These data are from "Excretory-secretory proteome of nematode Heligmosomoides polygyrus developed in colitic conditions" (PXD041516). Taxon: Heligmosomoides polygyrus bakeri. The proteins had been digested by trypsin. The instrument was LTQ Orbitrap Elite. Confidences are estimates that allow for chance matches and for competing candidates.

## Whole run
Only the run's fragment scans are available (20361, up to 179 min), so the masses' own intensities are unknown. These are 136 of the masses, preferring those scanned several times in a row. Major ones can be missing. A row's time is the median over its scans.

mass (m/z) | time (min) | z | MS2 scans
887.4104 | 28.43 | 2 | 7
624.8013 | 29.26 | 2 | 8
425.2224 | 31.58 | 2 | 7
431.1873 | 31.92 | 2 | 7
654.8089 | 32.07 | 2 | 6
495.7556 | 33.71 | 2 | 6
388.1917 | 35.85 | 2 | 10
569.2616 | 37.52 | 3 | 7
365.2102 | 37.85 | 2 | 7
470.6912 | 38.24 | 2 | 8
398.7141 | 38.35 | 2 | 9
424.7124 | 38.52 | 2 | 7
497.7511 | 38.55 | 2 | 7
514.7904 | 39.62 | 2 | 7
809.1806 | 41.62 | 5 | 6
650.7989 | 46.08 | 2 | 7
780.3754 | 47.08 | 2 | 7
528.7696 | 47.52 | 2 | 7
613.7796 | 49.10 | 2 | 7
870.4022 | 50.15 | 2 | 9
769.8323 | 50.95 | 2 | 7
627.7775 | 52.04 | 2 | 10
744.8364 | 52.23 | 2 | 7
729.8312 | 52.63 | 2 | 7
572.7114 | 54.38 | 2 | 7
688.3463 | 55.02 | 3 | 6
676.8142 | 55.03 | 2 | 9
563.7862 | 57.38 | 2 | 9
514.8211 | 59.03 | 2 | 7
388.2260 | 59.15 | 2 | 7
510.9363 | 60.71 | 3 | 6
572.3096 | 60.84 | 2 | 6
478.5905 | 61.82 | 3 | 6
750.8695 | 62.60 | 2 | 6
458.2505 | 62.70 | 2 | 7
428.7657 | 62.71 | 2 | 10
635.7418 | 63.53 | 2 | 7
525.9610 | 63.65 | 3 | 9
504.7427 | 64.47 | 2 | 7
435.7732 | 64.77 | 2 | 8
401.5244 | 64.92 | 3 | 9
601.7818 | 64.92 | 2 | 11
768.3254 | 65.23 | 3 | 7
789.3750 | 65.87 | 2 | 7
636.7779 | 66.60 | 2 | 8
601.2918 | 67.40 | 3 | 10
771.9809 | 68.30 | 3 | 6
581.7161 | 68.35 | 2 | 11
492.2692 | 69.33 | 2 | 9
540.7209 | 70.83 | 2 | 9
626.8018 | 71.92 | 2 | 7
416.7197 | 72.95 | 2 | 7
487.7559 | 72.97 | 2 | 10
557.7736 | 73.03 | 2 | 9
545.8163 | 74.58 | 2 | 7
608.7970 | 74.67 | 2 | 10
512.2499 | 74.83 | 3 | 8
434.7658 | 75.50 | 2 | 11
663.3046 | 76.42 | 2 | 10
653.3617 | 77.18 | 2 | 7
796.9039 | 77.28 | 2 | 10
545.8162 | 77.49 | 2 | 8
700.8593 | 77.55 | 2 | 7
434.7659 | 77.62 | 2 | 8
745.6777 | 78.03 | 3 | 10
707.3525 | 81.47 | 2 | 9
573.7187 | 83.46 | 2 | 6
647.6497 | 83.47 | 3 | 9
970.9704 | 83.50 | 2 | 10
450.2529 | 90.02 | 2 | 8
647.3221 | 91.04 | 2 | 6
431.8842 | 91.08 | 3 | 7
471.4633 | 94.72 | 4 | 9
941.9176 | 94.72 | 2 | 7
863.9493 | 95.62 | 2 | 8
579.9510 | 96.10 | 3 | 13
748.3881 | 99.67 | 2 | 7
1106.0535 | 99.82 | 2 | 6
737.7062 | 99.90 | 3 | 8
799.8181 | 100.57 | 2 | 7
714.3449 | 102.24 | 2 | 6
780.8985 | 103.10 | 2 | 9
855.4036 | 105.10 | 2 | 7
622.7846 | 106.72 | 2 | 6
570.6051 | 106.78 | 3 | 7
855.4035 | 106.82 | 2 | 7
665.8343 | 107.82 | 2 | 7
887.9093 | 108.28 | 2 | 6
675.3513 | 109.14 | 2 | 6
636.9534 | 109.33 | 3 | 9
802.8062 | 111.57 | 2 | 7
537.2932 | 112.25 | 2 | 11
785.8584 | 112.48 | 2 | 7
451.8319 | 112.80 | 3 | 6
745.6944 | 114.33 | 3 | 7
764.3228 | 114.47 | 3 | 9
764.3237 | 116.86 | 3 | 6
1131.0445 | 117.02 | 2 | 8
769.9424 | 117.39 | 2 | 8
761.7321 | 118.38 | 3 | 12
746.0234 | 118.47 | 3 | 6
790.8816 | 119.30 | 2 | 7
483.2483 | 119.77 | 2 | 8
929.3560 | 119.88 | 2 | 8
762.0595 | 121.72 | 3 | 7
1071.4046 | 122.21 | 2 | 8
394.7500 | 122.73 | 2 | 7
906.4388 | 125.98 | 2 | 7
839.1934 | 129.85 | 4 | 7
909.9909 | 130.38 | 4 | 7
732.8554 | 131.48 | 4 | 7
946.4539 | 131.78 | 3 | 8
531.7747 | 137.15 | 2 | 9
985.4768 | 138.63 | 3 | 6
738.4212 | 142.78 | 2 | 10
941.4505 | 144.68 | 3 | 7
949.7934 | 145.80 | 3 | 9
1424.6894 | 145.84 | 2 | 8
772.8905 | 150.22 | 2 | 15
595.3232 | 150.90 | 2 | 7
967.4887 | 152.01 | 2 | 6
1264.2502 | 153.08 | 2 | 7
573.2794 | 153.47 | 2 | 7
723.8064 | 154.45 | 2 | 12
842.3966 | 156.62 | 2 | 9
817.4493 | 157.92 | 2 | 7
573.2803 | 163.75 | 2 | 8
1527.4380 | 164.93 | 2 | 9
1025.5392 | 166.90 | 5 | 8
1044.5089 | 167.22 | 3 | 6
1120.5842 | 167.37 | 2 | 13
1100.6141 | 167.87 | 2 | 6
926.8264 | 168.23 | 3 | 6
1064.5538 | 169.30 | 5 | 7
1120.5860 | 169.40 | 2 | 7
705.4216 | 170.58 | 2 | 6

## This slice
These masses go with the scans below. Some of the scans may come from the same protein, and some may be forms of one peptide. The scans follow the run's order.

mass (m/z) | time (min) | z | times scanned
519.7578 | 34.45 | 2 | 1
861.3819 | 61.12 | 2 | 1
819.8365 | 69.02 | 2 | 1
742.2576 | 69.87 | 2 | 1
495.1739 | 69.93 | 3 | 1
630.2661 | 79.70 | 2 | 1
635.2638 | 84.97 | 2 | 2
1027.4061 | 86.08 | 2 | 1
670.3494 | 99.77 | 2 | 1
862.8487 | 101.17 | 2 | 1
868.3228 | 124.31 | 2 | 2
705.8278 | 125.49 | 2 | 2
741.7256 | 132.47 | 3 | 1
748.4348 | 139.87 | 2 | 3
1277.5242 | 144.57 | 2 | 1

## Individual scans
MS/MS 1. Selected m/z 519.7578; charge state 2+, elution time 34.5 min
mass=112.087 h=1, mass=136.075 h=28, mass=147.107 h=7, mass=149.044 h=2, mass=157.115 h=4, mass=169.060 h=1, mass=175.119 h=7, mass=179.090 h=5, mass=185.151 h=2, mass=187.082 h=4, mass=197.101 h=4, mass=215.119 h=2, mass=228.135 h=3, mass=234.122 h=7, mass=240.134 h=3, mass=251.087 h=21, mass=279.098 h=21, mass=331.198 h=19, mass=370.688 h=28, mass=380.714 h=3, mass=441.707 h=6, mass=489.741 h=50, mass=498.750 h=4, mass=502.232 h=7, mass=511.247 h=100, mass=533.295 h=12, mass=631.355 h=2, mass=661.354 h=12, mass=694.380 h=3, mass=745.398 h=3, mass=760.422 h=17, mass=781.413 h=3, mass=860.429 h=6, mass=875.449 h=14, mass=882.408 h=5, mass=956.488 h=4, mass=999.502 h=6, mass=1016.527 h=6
Peptide matches:
1. YDVQTTPSK 85%
Protein: VWFA domain-containing protein (HPBE_LOCUS5306, A0A3P8AHZ4)
Explained peaks:
136.075,Imm-Y
228.135,int(VQ)
279.098,b2
331.198,y3
380.714,y7 2+
511.247,prec-NH3 2+
533.295,y5
661.354,y6
760.422,y7
875.449,y8

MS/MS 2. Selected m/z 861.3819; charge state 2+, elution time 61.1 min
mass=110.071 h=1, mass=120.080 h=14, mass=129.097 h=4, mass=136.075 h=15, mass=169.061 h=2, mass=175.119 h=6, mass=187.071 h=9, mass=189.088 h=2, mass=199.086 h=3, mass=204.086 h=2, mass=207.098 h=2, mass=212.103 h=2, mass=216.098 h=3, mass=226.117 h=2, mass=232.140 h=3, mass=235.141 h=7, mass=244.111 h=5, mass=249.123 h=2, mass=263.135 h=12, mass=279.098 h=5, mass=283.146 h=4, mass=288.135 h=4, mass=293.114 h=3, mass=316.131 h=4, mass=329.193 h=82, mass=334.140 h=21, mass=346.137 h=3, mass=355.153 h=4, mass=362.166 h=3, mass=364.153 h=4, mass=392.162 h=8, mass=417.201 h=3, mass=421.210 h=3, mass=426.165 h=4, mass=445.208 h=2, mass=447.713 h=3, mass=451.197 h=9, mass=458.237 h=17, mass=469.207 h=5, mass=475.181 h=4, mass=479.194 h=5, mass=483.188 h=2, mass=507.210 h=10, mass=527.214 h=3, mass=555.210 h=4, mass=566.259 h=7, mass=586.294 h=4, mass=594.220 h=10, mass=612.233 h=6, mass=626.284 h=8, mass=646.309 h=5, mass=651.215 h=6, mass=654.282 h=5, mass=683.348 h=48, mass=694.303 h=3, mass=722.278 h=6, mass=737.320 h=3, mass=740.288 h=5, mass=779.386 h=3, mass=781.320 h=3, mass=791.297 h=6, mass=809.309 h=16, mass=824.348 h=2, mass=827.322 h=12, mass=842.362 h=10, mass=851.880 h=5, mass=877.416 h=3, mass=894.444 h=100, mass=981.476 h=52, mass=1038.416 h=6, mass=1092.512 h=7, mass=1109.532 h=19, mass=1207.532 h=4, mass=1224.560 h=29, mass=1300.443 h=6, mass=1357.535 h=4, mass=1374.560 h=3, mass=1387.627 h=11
Peptide matches:
1. EGFYDQSPNPQEPGR isolated at M+1 99%
Protein: VWFA domain-containing protein (HPBE_LOCUS5306, A0A3P8AHZ4)
Explained peaks:
120.080,Imm-F
136.075,Imm-Y
169.061,b2-H2O
175.119,y1
187.071,b2
212.103,int(PN)
216.098,int(QS)
226.117,int(PQ)
232.140,y2
279.098,int(YD)
316.131,b3-H2O
329.193,y3
334.140,b3
426.165,int(FYD)
458.237,y4
469.207,int(NPQE)
479.194,b4-H2O
483.188,int(GFYD)
566.259,int(PNPQE)
586.294,y5
594.220,b5-H2O
612.233,b5
683.348,y6
722.278,b6-H2O
740.288,b6
779.386,y7-H2O
809.309,b7-H2O
827.322,b7
851.880,prec-H2O 2+
877.416,y8-NH3
894.444,y8
981.476,y9
1038.416,b9
1092.512,y10-NH3
1109.532,y10
1207.532,y11-NH3
1224.560,y11
1374.560,b12-H2O
1387.627,y12

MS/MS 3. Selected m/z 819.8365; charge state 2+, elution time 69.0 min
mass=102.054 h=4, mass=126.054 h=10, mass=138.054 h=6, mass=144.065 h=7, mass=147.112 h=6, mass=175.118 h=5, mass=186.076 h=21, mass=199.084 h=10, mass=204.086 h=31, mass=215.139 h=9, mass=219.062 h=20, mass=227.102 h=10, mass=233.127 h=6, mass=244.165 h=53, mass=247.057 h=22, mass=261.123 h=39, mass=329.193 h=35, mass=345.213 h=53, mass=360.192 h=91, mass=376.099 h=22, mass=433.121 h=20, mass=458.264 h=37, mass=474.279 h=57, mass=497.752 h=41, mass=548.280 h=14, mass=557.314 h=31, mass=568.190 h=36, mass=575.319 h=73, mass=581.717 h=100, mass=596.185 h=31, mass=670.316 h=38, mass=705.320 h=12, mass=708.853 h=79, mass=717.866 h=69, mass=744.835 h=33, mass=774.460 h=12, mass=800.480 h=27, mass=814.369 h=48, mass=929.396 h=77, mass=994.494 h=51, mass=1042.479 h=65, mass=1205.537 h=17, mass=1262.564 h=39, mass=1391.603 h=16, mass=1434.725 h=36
Peptide matches:
1. C(+45.99)PEGYIDGSPDEPGR isolated at M+1 99%
Protein: VWFA domain-containing protein (HPBE_LOCUS5306, A0A3P8AHZ4)
Explained peaks:
102.054,Imm-E
175.118,y1
219.062,a2
247.057,b2
329.193,y3
376.099,b3
433.121,b4
568.190,a5
596.185,b5
670.316,y6
744.835,y14 2+
814.369,y8
929.396,y9
1042.479,y10
1205.537,y11
1262.564,y12
1391.603,y13

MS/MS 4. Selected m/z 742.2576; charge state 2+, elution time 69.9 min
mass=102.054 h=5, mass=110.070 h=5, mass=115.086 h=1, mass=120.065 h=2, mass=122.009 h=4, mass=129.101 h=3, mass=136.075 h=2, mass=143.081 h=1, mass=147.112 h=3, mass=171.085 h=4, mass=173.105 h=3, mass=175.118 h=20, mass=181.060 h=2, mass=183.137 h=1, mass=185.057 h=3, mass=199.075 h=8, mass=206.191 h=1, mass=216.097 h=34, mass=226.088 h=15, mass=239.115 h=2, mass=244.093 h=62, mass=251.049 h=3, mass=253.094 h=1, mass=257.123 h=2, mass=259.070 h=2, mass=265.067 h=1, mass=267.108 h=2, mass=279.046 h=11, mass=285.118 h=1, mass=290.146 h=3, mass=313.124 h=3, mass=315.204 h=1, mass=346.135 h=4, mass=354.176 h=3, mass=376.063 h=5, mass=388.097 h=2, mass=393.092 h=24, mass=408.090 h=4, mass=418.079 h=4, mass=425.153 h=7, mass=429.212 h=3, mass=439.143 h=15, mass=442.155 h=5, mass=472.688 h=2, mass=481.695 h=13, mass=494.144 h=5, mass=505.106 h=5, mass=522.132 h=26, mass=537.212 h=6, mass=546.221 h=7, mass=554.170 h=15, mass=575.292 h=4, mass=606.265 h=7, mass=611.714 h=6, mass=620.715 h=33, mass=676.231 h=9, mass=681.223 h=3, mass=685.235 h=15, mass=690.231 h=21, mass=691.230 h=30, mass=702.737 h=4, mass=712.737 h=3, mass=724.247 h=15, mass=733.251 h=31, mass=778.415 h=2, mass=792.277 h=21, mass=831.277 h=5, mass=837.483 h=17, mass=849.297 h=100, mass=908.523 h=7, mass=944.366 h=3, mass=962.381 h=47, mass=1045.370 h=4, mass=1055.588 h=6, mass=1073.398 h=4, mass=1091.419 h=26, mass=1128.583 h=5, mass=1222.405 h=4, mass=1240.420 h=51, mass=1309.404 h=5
Peptide matches:
1. NEC(+45.99)ELGTHDC(+45.99)DR 99%
Protein: VWFA domain-containing protein (HPBE_LOCUS5306, A0A3P8AHZ4)
Explained peaks:
102.054,Imm-E
110.070,Imm-H
175.118,y1
216.097,a2
239.115,int(TH)
244.093,b2
253.094,int(HD)
279.046,int(EC(+45.99))
290.146,y2
376.063,b3-NH3
393.092,b3
408.090,int(EC(+45.99)E)
425.153,y7 2+
439.143,y3
472.688,y8-H2O 2+
481.695,y8 2+
505.106,b4-NH3
522.132,b4
537.212,y9-H2O 2+
546.221,y9 2+
554.170,y4
611.714,y10-H2O 2+
620.715,y10 2+
676.231,y11-H2O 2+
685.235,y11 2+
691.230,y5
733.251,prec-H2O 2+
792.277,y6
849.297,y7
944.366,y8-H2O
962.381,y8
1045.370,b9
1091.419,y9
1222.405,y10-H2O
1240.420,y10
1309.404,b11

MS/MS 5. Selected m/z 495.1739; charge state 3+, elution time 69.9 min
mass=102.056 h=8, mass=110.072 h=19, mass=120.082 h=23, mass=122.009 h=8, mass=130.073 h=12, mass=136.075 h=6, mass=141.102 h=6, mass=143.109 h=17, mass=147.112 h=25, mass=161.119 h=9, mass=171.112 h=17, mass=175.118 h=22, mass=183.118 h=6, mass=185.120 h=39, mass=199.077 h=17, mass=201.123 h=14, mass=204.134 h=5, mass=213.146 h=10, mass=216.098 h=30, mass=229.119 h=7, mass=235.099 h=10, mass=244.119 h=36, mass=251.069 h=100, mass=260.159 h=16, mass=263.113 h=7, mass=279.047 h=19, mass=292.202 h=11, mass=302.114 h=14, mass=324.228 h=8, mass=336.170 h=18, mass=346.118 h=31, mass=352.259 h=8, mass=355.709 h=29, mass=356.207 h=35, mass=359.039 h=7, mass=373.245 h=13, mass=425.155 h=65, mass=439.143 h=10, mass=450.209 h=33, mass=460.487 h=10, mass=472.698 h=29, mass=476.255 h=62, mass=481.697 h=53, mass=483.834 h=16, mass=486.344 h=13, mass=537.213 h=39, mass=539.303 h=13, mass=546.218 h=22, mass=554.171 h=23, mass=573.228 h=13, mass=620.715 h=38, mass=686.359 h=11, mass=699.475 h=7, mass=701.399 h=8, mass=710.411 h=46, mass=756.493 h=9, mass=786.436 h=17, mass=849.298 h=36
Same neutral mass as scan 4, in a different charge state and at about the same time. Shared peaks include that scan's y1, y3, y4, y7, y7 2+, y8 2+, y9 2+ and y10 2+.
Peptide matches:
1. NEC(+45.99)ELGTHDC(+45.99)DR 99%
Protein: VWFA domain-containing protein (HPBE_LOCUS5306, A0A3P8AHZ4)
Explained peaks:
102.056,Imm-E
110.072,Imm-H
175.118,y1
216.098,a2
346.118,y5 2+
425.155,y7 2+
439.143,y3
481.697,y8 2+
537.213,y9-H2O 2+
546.218,y9 2+
554.171,y4
620.715,y10 2+
849.298,y7

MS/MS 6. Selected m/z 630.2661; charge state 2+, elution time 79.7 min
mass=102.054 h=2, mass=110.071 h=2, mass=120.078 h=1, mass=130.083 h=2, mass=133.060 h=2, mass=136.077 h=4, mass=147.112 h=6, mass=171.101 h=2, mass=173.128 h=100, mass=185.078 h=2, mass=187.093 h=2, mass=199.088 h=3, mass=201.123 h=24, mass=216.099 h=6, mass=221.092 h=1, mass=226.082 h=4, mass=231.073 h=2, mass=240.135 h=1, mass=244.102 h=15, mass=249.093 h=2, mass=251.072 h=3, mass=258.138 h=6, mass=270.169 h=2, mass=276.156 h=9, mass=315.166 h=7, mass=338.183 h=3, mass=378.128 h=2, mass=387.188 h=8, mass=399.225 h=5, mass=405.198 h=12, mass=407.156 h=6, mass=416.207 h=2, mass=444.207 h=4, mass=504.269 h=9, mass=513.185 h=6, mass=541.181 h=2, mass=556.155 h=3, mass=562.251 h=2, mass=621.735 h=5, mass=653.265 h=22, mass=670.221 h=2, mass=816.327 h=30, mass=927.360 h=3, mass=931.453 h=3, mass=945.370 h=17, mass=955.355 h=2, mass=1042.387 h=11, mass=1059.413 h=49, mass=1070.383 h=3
Peptide matches:
1. SLNEYC(+45.99)VEEK 99%
Protein: VWFA domain-containing protein (HPBE_LOCUS5306, A0A3P8AHZ4)
Explained peaks:
102.054,Imm-E
136.077,Imm-Y
147.112,y1
173.128,a2
201.123,b2
276.156,y2
315.166,b3
387.188,y3-H2O
405.198,y3
407.156,int(NEY)
444.207,b4
504.269,y4
541.181,int(EYC(+45.99)V)
556.155,int(NEYC(+45.99))
653.265,y5
816.327,y6
927.360,y7-H2O
945.370,y7
1042.387,y8-NH3
1059.413,y8

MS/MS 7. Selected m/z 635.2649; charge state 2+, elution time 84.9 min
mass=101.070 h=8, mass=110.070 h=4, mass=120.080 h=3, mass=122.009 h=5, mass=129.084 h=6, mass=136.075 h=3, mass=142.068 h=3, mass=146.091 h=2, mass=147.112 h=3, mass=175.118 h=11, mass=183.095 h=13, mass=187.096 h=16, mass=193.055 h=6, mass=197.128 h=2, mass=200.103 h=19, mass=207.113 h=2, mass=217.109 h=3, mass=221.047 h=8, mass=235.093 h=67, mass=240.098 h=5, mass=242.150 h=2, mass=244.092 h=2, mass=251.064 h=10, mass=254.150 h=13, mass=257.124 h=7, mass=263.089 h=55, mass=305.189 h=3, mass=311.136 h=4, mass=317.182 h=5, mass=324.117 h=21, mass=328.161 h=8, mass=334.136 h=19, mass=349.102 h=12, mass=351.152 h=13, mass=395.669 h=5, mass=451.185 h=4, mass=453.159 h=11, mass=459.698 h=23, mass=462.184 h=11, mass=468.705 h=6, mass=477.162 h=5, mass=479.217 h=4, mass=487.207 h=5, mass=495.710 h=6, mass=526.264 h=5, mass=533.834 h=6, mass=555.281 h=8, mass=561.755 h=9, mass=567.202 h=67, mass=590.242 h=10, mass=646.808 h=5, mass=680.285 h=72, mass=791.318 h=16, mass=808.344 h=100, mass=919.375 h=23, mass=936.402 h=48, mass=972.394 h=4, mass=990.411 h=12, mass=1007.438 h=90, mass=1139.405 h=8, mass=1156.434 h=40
Peptide matches:
1. LC(+45.99)AQQINEC(+45.99)R 99%
Protein: VWFA domain-containing protein (HPBE_LOCUS5306, A0A3P8AHZ4)
Explained peaks:
101.070,Imm-Q
175.118,y1
200.103,int(AQ)
235.093,a2
242.150,int(QI)
244.092,int(NE)
257.124,int(QQ)
263.089,b2
324.117,y2
328.161,int(AQQ)
349.102,int(C(+45.99)AQ)
395.669,y6-H2O 2+
453.159,y3
459.698,y7-H2O 2+
462.184,b4
468.705,y7 2+
477.162,int(C(+45.99)AQQ)
495.710,y8-NH3 2+
567.202,y4
590.242,b5
680.285,y5
791.318,y6-NH3
808.344,y6
919.375,y7-NH3
936.402,y7
990.411,y8-NH3
1007.438,y8
1139.405,y9-NH3
1156.434,y9

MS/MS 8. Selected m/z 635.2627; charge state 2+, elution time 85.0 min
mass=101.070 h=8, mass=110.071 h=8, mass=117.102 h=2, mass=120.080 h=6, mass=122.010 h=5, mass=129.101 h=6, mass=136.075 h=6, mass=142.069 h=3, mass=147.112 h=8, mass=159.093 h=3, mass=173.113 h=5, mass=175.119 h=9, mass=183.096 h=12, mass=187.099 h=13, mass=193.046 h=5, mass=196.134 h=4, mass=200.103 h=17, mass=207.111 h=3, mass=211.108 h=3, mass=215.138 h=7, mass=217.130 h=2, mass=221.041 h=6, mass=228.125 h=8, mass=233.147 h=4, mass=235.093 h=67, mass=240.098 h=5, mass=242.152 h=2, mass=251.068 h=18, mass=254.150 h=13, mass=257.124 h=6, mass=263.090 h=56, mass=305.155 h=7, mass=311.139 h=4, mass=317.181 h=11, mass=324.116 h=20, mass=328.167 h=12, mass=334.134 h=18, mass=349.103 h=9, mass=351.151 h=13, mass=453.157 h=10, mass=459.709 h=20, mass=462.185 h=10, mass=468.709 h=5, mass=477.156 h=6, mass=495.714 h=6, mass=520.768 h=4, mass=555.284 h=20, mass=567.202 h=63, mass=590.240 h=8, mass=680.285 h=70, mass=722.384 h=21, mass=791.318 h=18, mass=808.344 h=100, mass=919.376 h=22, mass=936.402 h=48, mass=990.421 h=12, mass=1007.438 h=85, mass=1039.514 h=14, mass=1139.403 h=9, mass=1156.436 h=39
The same precursor as scan 7 and at about the same time. The peaks in common include scan 7's y3, y4, y5, y6, y7, y7 2+, y8 and y9.
Peptide matches:
1. LC(+45.99)AQQINEC(+45.99)R 99%
Protein: VWFA domain-containing protein (HPBE_LOCUS5306, A0A3P8AHZ4)
Explained peaks:
101.070,Imm-Q
175.119,y1
193.046,int(C(+45.99)A-CO)
200.103,int(AQ)
221.041,int(C(+45.99)A)
235.093,a2
242.152,int(QI)
257.124,int(QQ)
263.090,b2
324.116,y2
453.157,y3
462.185,b4
468.709,y7 2+
477.156,int(C(+45.99)AQQ)
495.714,y8-NH3 2+
567.202,y4
590.240,b5
680.285,y5
791.318,y6-NH3
808.344,y6
919.376,y7-NH3
936.402,y7
990.421,y8-NH3
1007.438,y8
1139.403,y9-NH3
1156.436,y9

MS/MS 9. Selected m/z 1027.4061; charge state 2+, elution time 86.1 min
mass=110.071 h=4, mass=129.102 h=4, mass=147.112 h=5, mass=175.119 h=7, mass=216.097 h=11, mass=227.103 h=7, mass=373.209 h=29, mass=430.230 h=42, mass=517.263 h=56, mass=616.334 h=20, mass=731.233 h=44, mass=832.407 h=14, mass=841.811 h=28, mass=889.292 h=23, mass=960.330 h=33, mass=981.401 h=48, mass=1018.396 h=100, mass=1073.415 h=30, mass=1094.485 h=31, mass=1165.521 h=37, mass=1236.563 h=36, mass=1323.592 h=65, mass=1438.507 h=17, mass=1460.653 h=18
Peptide matches:
1. SQNDC(+45.99)HSAAIC(+45.99)SEVSGPEK 99%
Protein: VWFA domain-containing protein (HPBE_LOCUS5306, A0A3P8AHZ4)
Explained peaks:
110.071,Imm-H
129.102,y1-H2O
147.112,y1
216.097,b2
227.103,int(PE)
373.209,y3
430.230,y4
517.263,y5
616.334,y6
832.407,y8
889.292,b8
960.330,b9
981.401,y9
1018.396,prec-H2O 2+
1073.415,b10
1094.485,y10
1165.521,y11
1236.563,y12
1323.592,y13
1460.653,y14

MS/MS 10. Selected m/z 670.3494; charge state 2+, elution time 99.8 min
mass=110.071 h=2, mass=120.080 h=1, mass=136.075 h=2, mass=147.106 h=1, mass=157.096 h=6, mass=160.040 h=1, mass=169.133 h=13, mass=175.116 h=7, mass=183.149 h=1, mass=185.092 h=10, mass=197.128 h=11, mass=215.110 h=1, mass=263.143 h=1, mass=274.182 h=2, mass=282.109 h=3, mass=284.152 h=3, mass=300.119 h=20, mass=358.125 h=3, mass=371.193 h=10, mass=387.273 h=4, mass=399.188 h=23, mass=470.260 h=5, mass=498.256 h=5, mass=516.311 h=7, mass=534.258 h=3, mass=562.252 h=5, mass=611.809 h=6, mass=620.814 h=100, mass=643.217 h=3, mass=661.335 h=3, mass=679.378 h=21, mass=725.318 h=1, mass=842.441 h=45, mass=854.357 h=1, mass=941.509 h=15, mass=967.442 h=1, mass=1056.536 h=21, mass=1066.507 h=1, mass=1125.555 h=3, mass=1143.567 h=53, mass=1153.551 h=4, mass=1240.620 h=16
Peptide matches:
1. VPSDVYYELVR 99%
Protein: VWFA domain-containing protein (HPBE_LOCUS5306, A0A3P8AHZ4)
Explained peaks:
136.075,Imm-Y
157.096,int(PS-CO)
169.133,a2
175.116,y1
185.092,int(PS)
197.128,b2
282.109,int(PSD-H2O)
300.119,int(PSD)
371.193,a4
387.273,y3
399.188,b4
470.260,a5
498.256,b5
516.311,y4
562.252,int(PSDVY)
611.809,y10-H2O 2+
620.814,y10 2+
679.378,y5
725.318,int(PSDVYY)
842.441,y6
941.509,y7
1056.536,y8
1066.507,b9
1125.555,y9-H2O
1143.567,y9
1240.620,y10

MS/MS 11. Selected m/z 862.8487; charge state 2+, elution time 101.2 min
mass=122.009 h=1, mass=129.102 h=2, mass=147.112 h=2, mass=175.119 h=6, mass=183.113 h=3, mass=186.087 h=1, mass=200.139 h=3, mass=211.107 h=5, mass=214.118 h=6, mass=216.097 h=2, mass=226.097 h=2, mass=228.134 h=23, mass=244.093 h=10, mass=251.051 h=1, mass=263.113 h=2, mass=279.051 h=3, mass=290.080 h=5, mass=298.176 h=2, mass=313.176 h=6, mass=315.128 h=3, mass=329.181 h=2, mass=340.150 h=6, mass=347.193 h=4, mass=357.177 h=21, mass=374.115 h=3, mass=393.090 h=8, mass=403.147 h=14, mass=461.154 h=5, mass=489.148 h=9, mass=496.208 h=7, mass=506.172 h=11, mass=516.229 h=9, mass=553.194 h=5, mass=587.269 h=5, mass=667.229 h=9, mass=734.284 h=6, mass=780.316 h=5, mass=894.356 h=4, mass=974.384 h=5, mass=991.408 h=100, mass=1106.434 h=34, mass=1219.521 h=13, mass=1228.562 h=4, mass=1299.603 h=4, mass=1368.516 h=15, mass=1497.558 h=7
Peptide matches:
1. LNEC(+45.99)LDPNLNNC(+45.99)DR 99%
Protein: VWFA domain-containing protein (HPBE_LOCUS5306, A0A3P8AHZ4)
Explained peaks:
175.119,y1
200.139,a2
211.107,b2-NH3
216.097,int(NE-CO)
228.134,b2
244.093,int(NE)
329.181,a3
340.150,b3-NH3
357.177,b3
393.090,int(NEC(+45.99))
489.148,b4-NH3
496.208,y8 2+
506.172,b4
667.229,y5
734.284,b6
780.316,y6
894.356,y7
974.384,y8-NH3
991.408,y8
1106.434,y9
1219.521,y10
1368.516,y11
1497.558,y12

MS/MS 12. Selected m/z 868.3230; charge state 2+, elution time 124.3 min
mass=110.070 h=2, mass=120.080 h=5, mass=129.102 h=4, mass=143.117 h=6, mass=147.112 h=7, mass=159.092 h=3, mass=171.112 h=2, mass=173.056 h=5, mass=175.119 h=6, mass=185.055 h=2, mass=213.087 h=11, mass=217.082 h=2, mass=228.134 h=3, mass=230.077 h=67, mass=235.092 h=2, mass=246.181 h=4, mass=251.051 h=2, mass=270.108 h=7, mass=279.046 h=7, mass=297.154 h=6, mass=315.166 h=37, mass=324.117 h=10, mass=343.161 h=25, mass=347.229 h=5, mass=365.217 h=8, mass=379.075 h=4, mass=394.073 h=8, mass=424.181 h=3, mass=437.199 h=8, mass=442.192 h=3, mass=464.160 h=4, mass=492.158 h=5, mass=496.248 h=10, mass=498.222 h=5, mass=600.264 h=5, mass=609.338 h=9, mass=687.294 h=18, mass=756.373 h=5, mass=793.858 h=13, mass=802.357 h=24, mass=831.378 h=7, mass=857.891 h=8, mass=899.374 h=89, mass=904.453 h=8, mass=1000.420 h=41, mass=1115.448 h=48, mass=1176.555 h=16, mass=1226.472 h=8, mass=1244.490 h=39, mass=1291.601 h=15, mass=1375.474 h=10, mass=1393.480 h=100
Peptide matches:
1. DGGIC(+45.99)EDTPDSYLC(+45.99)R 99%
Protein: VWFA domain-containing protein (HPBE_LOCUS5306, A0A3P8AHZ4)
Explained peaks:
143.117,int(GI-CO)
171.112,int(GI)
173.056,b2
175.119,y1
213.087,int(PD)
217.082,int(DT)
228.134,int(GGI)
230.077,b3
251.051,int(C(+45.99)E-CO)
279.046,int(C(+45.99)E)
315.166,a4
324.117,y2
343.161,b4
394.073,int(C(+45.99)ED)
437.199,y3
464.160,a5
492.158,b5
600.264,y4
687.294,y5
899.374,y7
1000.420,y8
1115.448,y9
1226.472,y10-H2O
1244.490,y10
1375.474,y11-H2O
1393.480,y11

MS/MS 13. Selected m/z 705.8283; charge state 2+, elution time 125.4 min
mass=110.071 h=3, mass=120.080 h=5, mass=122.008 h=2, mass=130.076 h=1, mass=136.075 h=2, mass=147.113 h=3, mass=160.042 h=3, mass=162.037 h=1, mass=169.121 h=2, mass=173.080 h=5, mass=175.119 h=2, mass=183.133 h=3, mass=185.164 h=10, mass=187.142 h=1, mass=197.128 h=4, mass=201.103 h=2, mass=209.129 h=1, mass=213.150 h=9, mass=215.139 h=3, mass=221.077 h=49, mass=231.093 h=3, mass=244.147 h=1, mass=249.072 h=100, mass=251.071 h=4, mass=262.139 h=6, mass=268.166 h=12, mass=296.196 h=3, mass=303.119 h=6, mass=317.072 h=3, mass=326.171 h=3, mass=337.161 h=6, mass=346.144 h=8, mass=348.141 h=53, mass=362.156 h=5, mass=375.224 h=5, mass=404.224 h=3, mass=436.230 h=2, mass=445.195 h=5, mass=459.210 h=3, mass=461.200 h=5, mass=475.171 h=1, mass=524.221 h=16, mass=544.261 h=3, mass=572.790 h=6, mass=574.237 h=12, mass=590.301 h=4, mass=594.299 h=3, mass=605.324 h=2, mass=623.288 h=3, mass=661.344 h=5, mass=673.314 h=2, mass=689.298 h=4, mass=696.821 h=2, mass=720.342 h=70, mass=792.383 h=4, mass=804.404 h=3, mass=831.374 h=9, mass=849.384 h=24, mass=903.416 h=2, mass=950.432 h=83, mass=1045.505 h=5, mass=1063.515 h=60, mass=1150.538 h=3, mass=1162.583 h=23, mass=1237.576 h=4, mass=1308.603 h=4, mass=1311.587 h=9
Peptide matches:
1. VC(+45.99)VLTEPVC(+45.99)LDK 99%
Protein: VWFA domain-containing protein (HPBE_LOCUS5306, A0A3P8AHZ4)
Explained peaks:
147.113,y1
187.142,int(LT-CO)
197.128,int(PV)
215.139,int(LT)
221.077,a2
249.072,b2
262.139,y2
326.171,int(EPV)
348.141,b3
362.156,int(C(+45.99)VL)
375.224,y3
459.210,int(PVC(+45.99)L)
475.171,int(EPVC(+45.99))
524.221,y4
544.261,b5-H2O
572.790,y10-H2O 2+
574.237,int(PVC(+45.99)LD)
623.288,y5
696.821,prec-H2O 2+
720.342,y6
831.374,y7-H2O
849.384,y7
950.432,y8
1045.505,y9-H2O
1063.515,y9
1162.583,y10
1311.587,y11

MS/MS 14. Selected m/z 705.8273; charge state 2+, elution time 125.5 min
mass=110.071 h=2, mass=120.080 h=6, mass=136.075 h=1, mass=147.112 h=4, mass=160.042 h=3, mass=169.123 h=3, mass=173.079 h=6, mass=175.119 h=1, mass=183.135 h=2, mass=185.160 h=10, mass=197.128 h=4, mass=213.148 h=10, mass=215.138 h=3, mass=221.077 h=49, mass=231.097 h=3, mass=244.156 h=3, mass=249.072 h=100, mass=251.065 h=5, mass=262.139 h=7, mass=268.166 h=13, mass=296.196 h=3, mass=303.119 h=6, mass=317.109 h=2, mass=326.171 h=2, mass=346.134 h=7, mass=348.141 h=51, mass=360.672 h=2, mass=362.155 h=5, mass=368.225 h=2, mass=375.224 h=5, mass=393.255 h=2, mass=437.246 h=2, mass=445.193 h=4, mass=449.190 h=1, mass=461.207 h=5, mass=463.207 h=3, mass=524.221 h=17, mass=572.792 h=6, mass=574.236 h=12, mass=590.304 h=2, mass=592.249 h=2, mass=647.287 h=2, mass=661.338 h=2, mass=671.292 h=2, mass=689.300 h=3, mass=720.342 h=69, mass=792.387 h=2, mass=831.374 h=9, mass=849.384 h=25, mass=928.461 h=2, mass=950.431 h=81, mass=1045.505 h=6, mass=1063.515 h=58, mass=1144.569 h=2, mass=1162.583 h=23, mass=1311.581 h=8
Same precursor as scan 13 and at about the same time. Shared peaks include scan 13's y3, y4, y6, y7, y8, y9, y10 and y11.
Peptide matches:
1. VC(+45.99)VLTEPVC(+45.99)LDK 99%
Protein: VWFA domain-containing protein (HPBE_LOCUS5306, A0A3P8AHZ4)
Explained peaks:
147.112,y1
197.128,int(PV)
215.138,int(LT)
221.077,a2
231.097,int(TE)
249.072,b2
262.139,y2
326.171,int(EPV)
348.141,b3
360.672,y6 2+
362.155,int(C(+45.99)VL)
375.224,y3
463.207,int(C(+45.99)VLT)
524.221,y4
572.792,y10-H2O 2+
574.236,int(PVC(+45.99)LD)
647.287,y11-H2O 2+
720.342,y6
831.374,y7-H2O
849.384,y7
950.431,y8
1045.505,y9-H2O
1063.515,y9
1144.569,y10-H2O
1162.583,y10
1311.581,y11

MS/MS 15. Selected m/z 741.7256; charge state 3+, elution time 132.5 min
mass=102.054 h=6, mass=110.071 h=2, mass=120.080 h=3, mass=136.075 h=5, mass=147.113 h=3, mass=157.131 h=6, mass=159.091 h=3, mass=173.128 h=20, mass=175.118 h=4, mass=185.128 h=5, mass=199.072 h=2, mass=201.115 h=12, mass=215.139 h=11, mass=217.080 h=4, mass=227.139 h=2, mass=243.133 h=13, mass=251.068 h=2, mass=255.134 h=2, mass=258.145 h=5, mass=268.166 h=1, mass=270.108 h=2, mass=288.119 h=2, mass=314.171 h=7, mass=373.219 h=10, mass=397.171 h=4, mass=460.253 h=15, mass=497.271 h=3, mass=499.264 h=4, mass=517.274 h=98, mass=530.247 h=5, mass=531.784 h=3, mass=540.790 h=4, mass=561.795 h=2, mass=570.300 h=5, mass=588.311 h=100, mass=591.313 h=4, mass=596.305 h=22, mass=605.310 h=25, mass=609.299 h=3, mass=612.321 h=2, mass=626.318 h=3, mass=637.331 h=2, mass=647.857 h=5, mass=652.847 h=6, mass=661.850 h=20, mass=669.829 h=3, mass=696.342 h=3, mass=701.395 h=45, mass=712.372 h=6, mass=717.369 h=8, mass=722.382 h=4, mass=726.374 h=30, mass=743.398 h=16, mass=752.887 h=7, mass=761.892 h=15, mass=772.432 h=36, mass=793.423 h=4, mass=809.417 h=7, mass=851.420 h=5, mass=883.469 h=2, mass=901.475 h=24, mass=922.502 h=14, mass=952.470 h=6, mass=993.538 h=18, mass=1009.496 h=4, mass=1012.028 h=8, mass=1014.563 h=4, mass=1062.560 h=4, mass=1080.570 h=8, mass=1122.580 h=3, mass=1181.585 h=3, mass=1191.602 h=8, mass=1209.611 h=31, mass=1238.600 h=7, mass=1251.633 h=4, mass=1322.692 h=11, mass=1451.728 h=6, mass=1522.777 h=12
Peptide matches:
1. SIGVTDHVLASELEAIAGSPTR 99%
Protein: VWFA domain-containing protein (HPBE_LOCUS5306, A0A3P8AHZ4)
Explained peaks:
102.054,Imm-E
110.071,Imm-H
173.128,a2
175.118,y1
185.128,int(LA)
199.072,int(TD-H2O)
215.139,int(EL-CO)
217.080,int(TD)
243.133,int(EL)
258.145,b3
270.108,int(ASE-H2O)
288.119,int(ASE)
314.171,int(LEA)
373.219,y3
460.253,y4
497.271,b10 2+
499.264,y5-H2O
517.274,y5
531.784,b11-H2O 2+
540.790,b11 2+
570.300,y6-H2O
588.311,y6
596.305,b12-H2O 2+
605.310,b12 2+
652.847,b13-H2O 2+
661.850,b13 2+
701.395,y7
717.369,b14-H2O 2+
726.374,b14 2+
752.887,b15-H2O 2+
761.892,b15 2+
772.432,y8
809.417,b8
901.475,y9
922.502,b9
993.538,b10
1012.028,y20 2+
1014.563,y10
1062.560,b11-H2O
1080.570,b11
1191.602,b12-H2O
1209.611,b12
1322.692,b13
1451.728,b14
1522.777,b15

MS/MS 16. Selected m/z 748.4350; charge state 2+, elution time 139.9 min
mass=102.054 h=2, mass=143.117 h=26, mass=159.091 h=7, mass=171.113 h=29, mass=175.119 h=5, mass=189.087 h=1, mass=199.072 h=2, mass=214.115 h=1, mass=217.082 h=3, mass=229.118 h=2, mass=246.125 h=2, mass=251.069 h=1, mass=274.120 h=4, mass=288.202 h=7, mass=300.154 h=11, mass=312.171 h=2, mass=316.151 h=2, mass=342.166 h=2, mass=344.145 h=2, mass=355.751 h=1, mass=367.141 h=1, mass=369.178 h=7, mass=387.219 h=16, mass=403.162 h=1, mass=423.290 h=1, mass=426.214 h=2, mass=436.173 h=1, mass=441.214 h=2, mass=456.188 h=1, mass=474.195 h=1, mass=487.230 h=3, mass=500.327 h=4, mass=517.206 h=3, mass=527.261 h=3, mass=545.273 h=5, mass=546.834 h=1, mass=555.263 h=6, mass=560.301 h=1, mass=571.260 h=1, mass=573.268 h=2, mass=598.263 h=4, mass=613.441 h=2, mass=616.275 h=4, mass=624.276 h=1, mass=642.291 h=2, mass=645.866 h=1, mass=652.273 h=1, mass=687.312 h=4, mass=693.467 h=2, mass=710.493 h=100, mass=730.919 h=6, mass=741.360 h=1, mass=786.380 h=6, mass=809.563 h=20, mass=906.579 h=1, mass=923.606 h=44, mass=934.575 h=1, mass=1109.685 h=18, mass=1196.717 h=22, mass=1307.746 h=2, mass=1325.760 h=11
Peptide matches:
1. AVESWNVPLLVIR 99%
Protein: VWFA domain-containing protein (HPBE_LOCUS5306, A0A3P8AHZ4)
Explained peaks:
102.054,Imm-E
143.117,a2
159.091,Imm-W
171.113,b2
175.119,y1
189.087,int(ES-CO)
199.072,int(ES-H2O)
217.082,int(ES)
229.118,int(VE)
246.125,int(SW-CO)
274.120,int(SW)
288.202,y2
300.154,b3
316.151,int(VES)
355.751,y6 2+
369.178,b4-H2O
403.162,int(ESW)
487.230,int(SWNV)
517.206,int(ESWN)
545.273,a5
546.834,y9-NH3 2+
555.263,b5-H2O
573.268,b5
613.441,y5
687.312,b6
693.467,y6-NH3
710.493,y6
786.380,b7
809.563,y7
906.579,y8-NH3
923.606,y8
1109.685,y9
1196.717,y10
1307.746,y11-H2O
1325.760,y11

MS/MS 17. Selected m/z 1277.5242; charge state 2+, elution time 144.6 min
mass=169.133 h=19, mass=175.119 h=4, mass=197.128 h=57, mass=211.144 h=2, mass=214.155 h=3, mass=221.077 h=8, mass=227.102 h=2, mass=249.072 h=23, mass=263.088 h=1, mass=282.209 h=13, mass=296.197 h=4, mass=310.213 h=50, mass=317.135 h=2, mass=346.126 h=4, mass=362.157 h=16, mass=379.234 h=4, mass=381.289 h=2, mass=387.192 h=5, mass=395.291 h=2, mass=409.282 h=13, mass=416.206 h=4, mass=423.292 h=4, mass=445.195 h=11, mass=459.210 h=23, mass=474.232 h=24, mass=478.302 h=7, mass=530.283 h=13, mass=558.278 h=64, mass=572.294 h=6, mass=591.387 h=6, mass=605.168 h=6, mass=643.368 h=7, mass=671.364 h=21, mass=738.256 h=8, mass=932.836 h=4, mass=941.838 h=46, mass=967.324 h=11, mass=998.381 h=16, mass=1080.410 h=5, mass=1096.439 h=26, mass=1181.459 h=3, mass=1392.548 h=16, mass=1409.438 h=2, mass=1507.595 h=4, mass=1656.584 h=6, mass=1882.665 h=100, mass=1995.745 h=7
Peptide matches:
1. VC(+45.99)IPVIPEC(+45.99)DNPTLNDC(+45.99)DSPDR isolated at M+1 99%
Protein: VWFA domain-containing protein (HPBE_LOCUS5306, A0A3P8AHZ4)
Explained peaks:
169.133,int(PV-CO)
175.119,y1
197.128,int(PV)
211.144,int(IP)
221.077,a2
227.102,int(PE)
249.072,b2
263.088,int(C(+45.99)I)
310.213,int(IPV)
362.157,b3
459.210,b4
474.232,y4
530.283,a5
558.278,b5
605.168,int(PEC(+45.99)DN)
643.368,a6
671.364,b6
738.256,y6
932.836,y16-H2O 2+
941.838,y16 2+
967.324,y8
998.381,y17 2+
1080.410,y9
1096.439,y19 2+
1181.459,y10
1392.548,y12
1507.595,y13
1656.584,y14
1882.665,y16
1995.745,y17

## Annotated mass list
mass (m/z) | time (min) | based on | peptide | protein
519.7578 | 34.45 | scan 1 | YDVQTTPSK | VWFA domain-containing protein (A0A3P8AHZ4)
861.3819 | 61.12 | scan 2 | EGFYDQSPNPQEPGR isolated at M+1 | VWFA domain-containing protein (A0A3P8AHZ4)
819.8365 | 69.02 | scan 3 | C(+45.99)PEGYIDGSPDEPGR isolated at M+1 | VWFA domain-containing protein (A0A3P8AHZ4)
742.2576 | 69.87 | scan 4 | NEC(+45.99)ELGTHDC(+45.99)DR | VWFA domain-containing protein (A0A3P8AHZ4)
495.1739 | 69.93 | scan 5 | NEC(+45.99)ELGTHDC(+45.99)DR | VWFA domain-containing protein (A0A3P8AHZ4)
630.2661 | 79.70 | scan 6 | SLNEYC(+45.99)VEEK | VWFA domain-containing protein (A0A3P8AHZ4)
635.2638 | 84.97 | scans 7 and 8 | LC(+45.99)AQQINEC(+45.99)R | VWFA domain-containing protein (A0A3P8AHZ4)
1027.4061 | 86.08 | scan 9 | SQNDC(+45.99)HSAAIC(+45.99)SEVSGPEK | VWFA domain-containing protein (A0A3P8AHZ4)
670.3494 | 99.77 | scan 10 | VPSDVYYELVR | VWFA domain-containing protein (A0A3P8AHZ4)
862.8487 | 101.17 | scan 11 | LNEC(+45.99)LDPNLNNC(+45.99)DR | VWFA domain-containing protein (A0A3P8AHZ4)
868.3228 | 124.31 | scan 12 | DGGIC(+45.99)EDTPDSYLC(+45.99)R | VWFA domain-containing protein (A0A3P8AHZ4)
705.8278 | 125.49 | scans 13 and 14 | VC(+45.99)VLTEPVC(+45.99)LDK | VWFA domain-containing protein (A0A3P8AHZ4)
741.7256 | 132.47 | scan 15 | SIGVTDHVLASELEAIAGSPTR | VWFA domain-containing protein (A0A3P8AHZ4)
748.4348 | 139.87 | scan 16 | AVESWNVPLLVIR | VWFA domain-containing protein (A0A3P8AHZ4)
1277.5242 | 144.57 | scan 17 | VC(+45.99)IPVIPEC(+45.99)DNPTLNDC(+45.99)DSPDR isolated at M+1 | VWFA domain-containing protein (A0A3P8AHZ4)

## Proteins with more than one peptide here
- Scans 1, 2, 3, 4, 5, 6, 7, 8, 9, 10, 11, 12, 13, 14, 15, 16 and 17: 14 peptides of VWFA domain-containing protein (HPBE_LOCUS5306, A0A3P8AHZ4). These scans cover residues 326-347, 395-404, 591-602, 786-807, 857-871, 1585-1615, 1688-1697, 1788-1801, 1818-1832, 1980-1988, 2074-2086, 2198-2208 and 2382-2396 of its 2640 residues.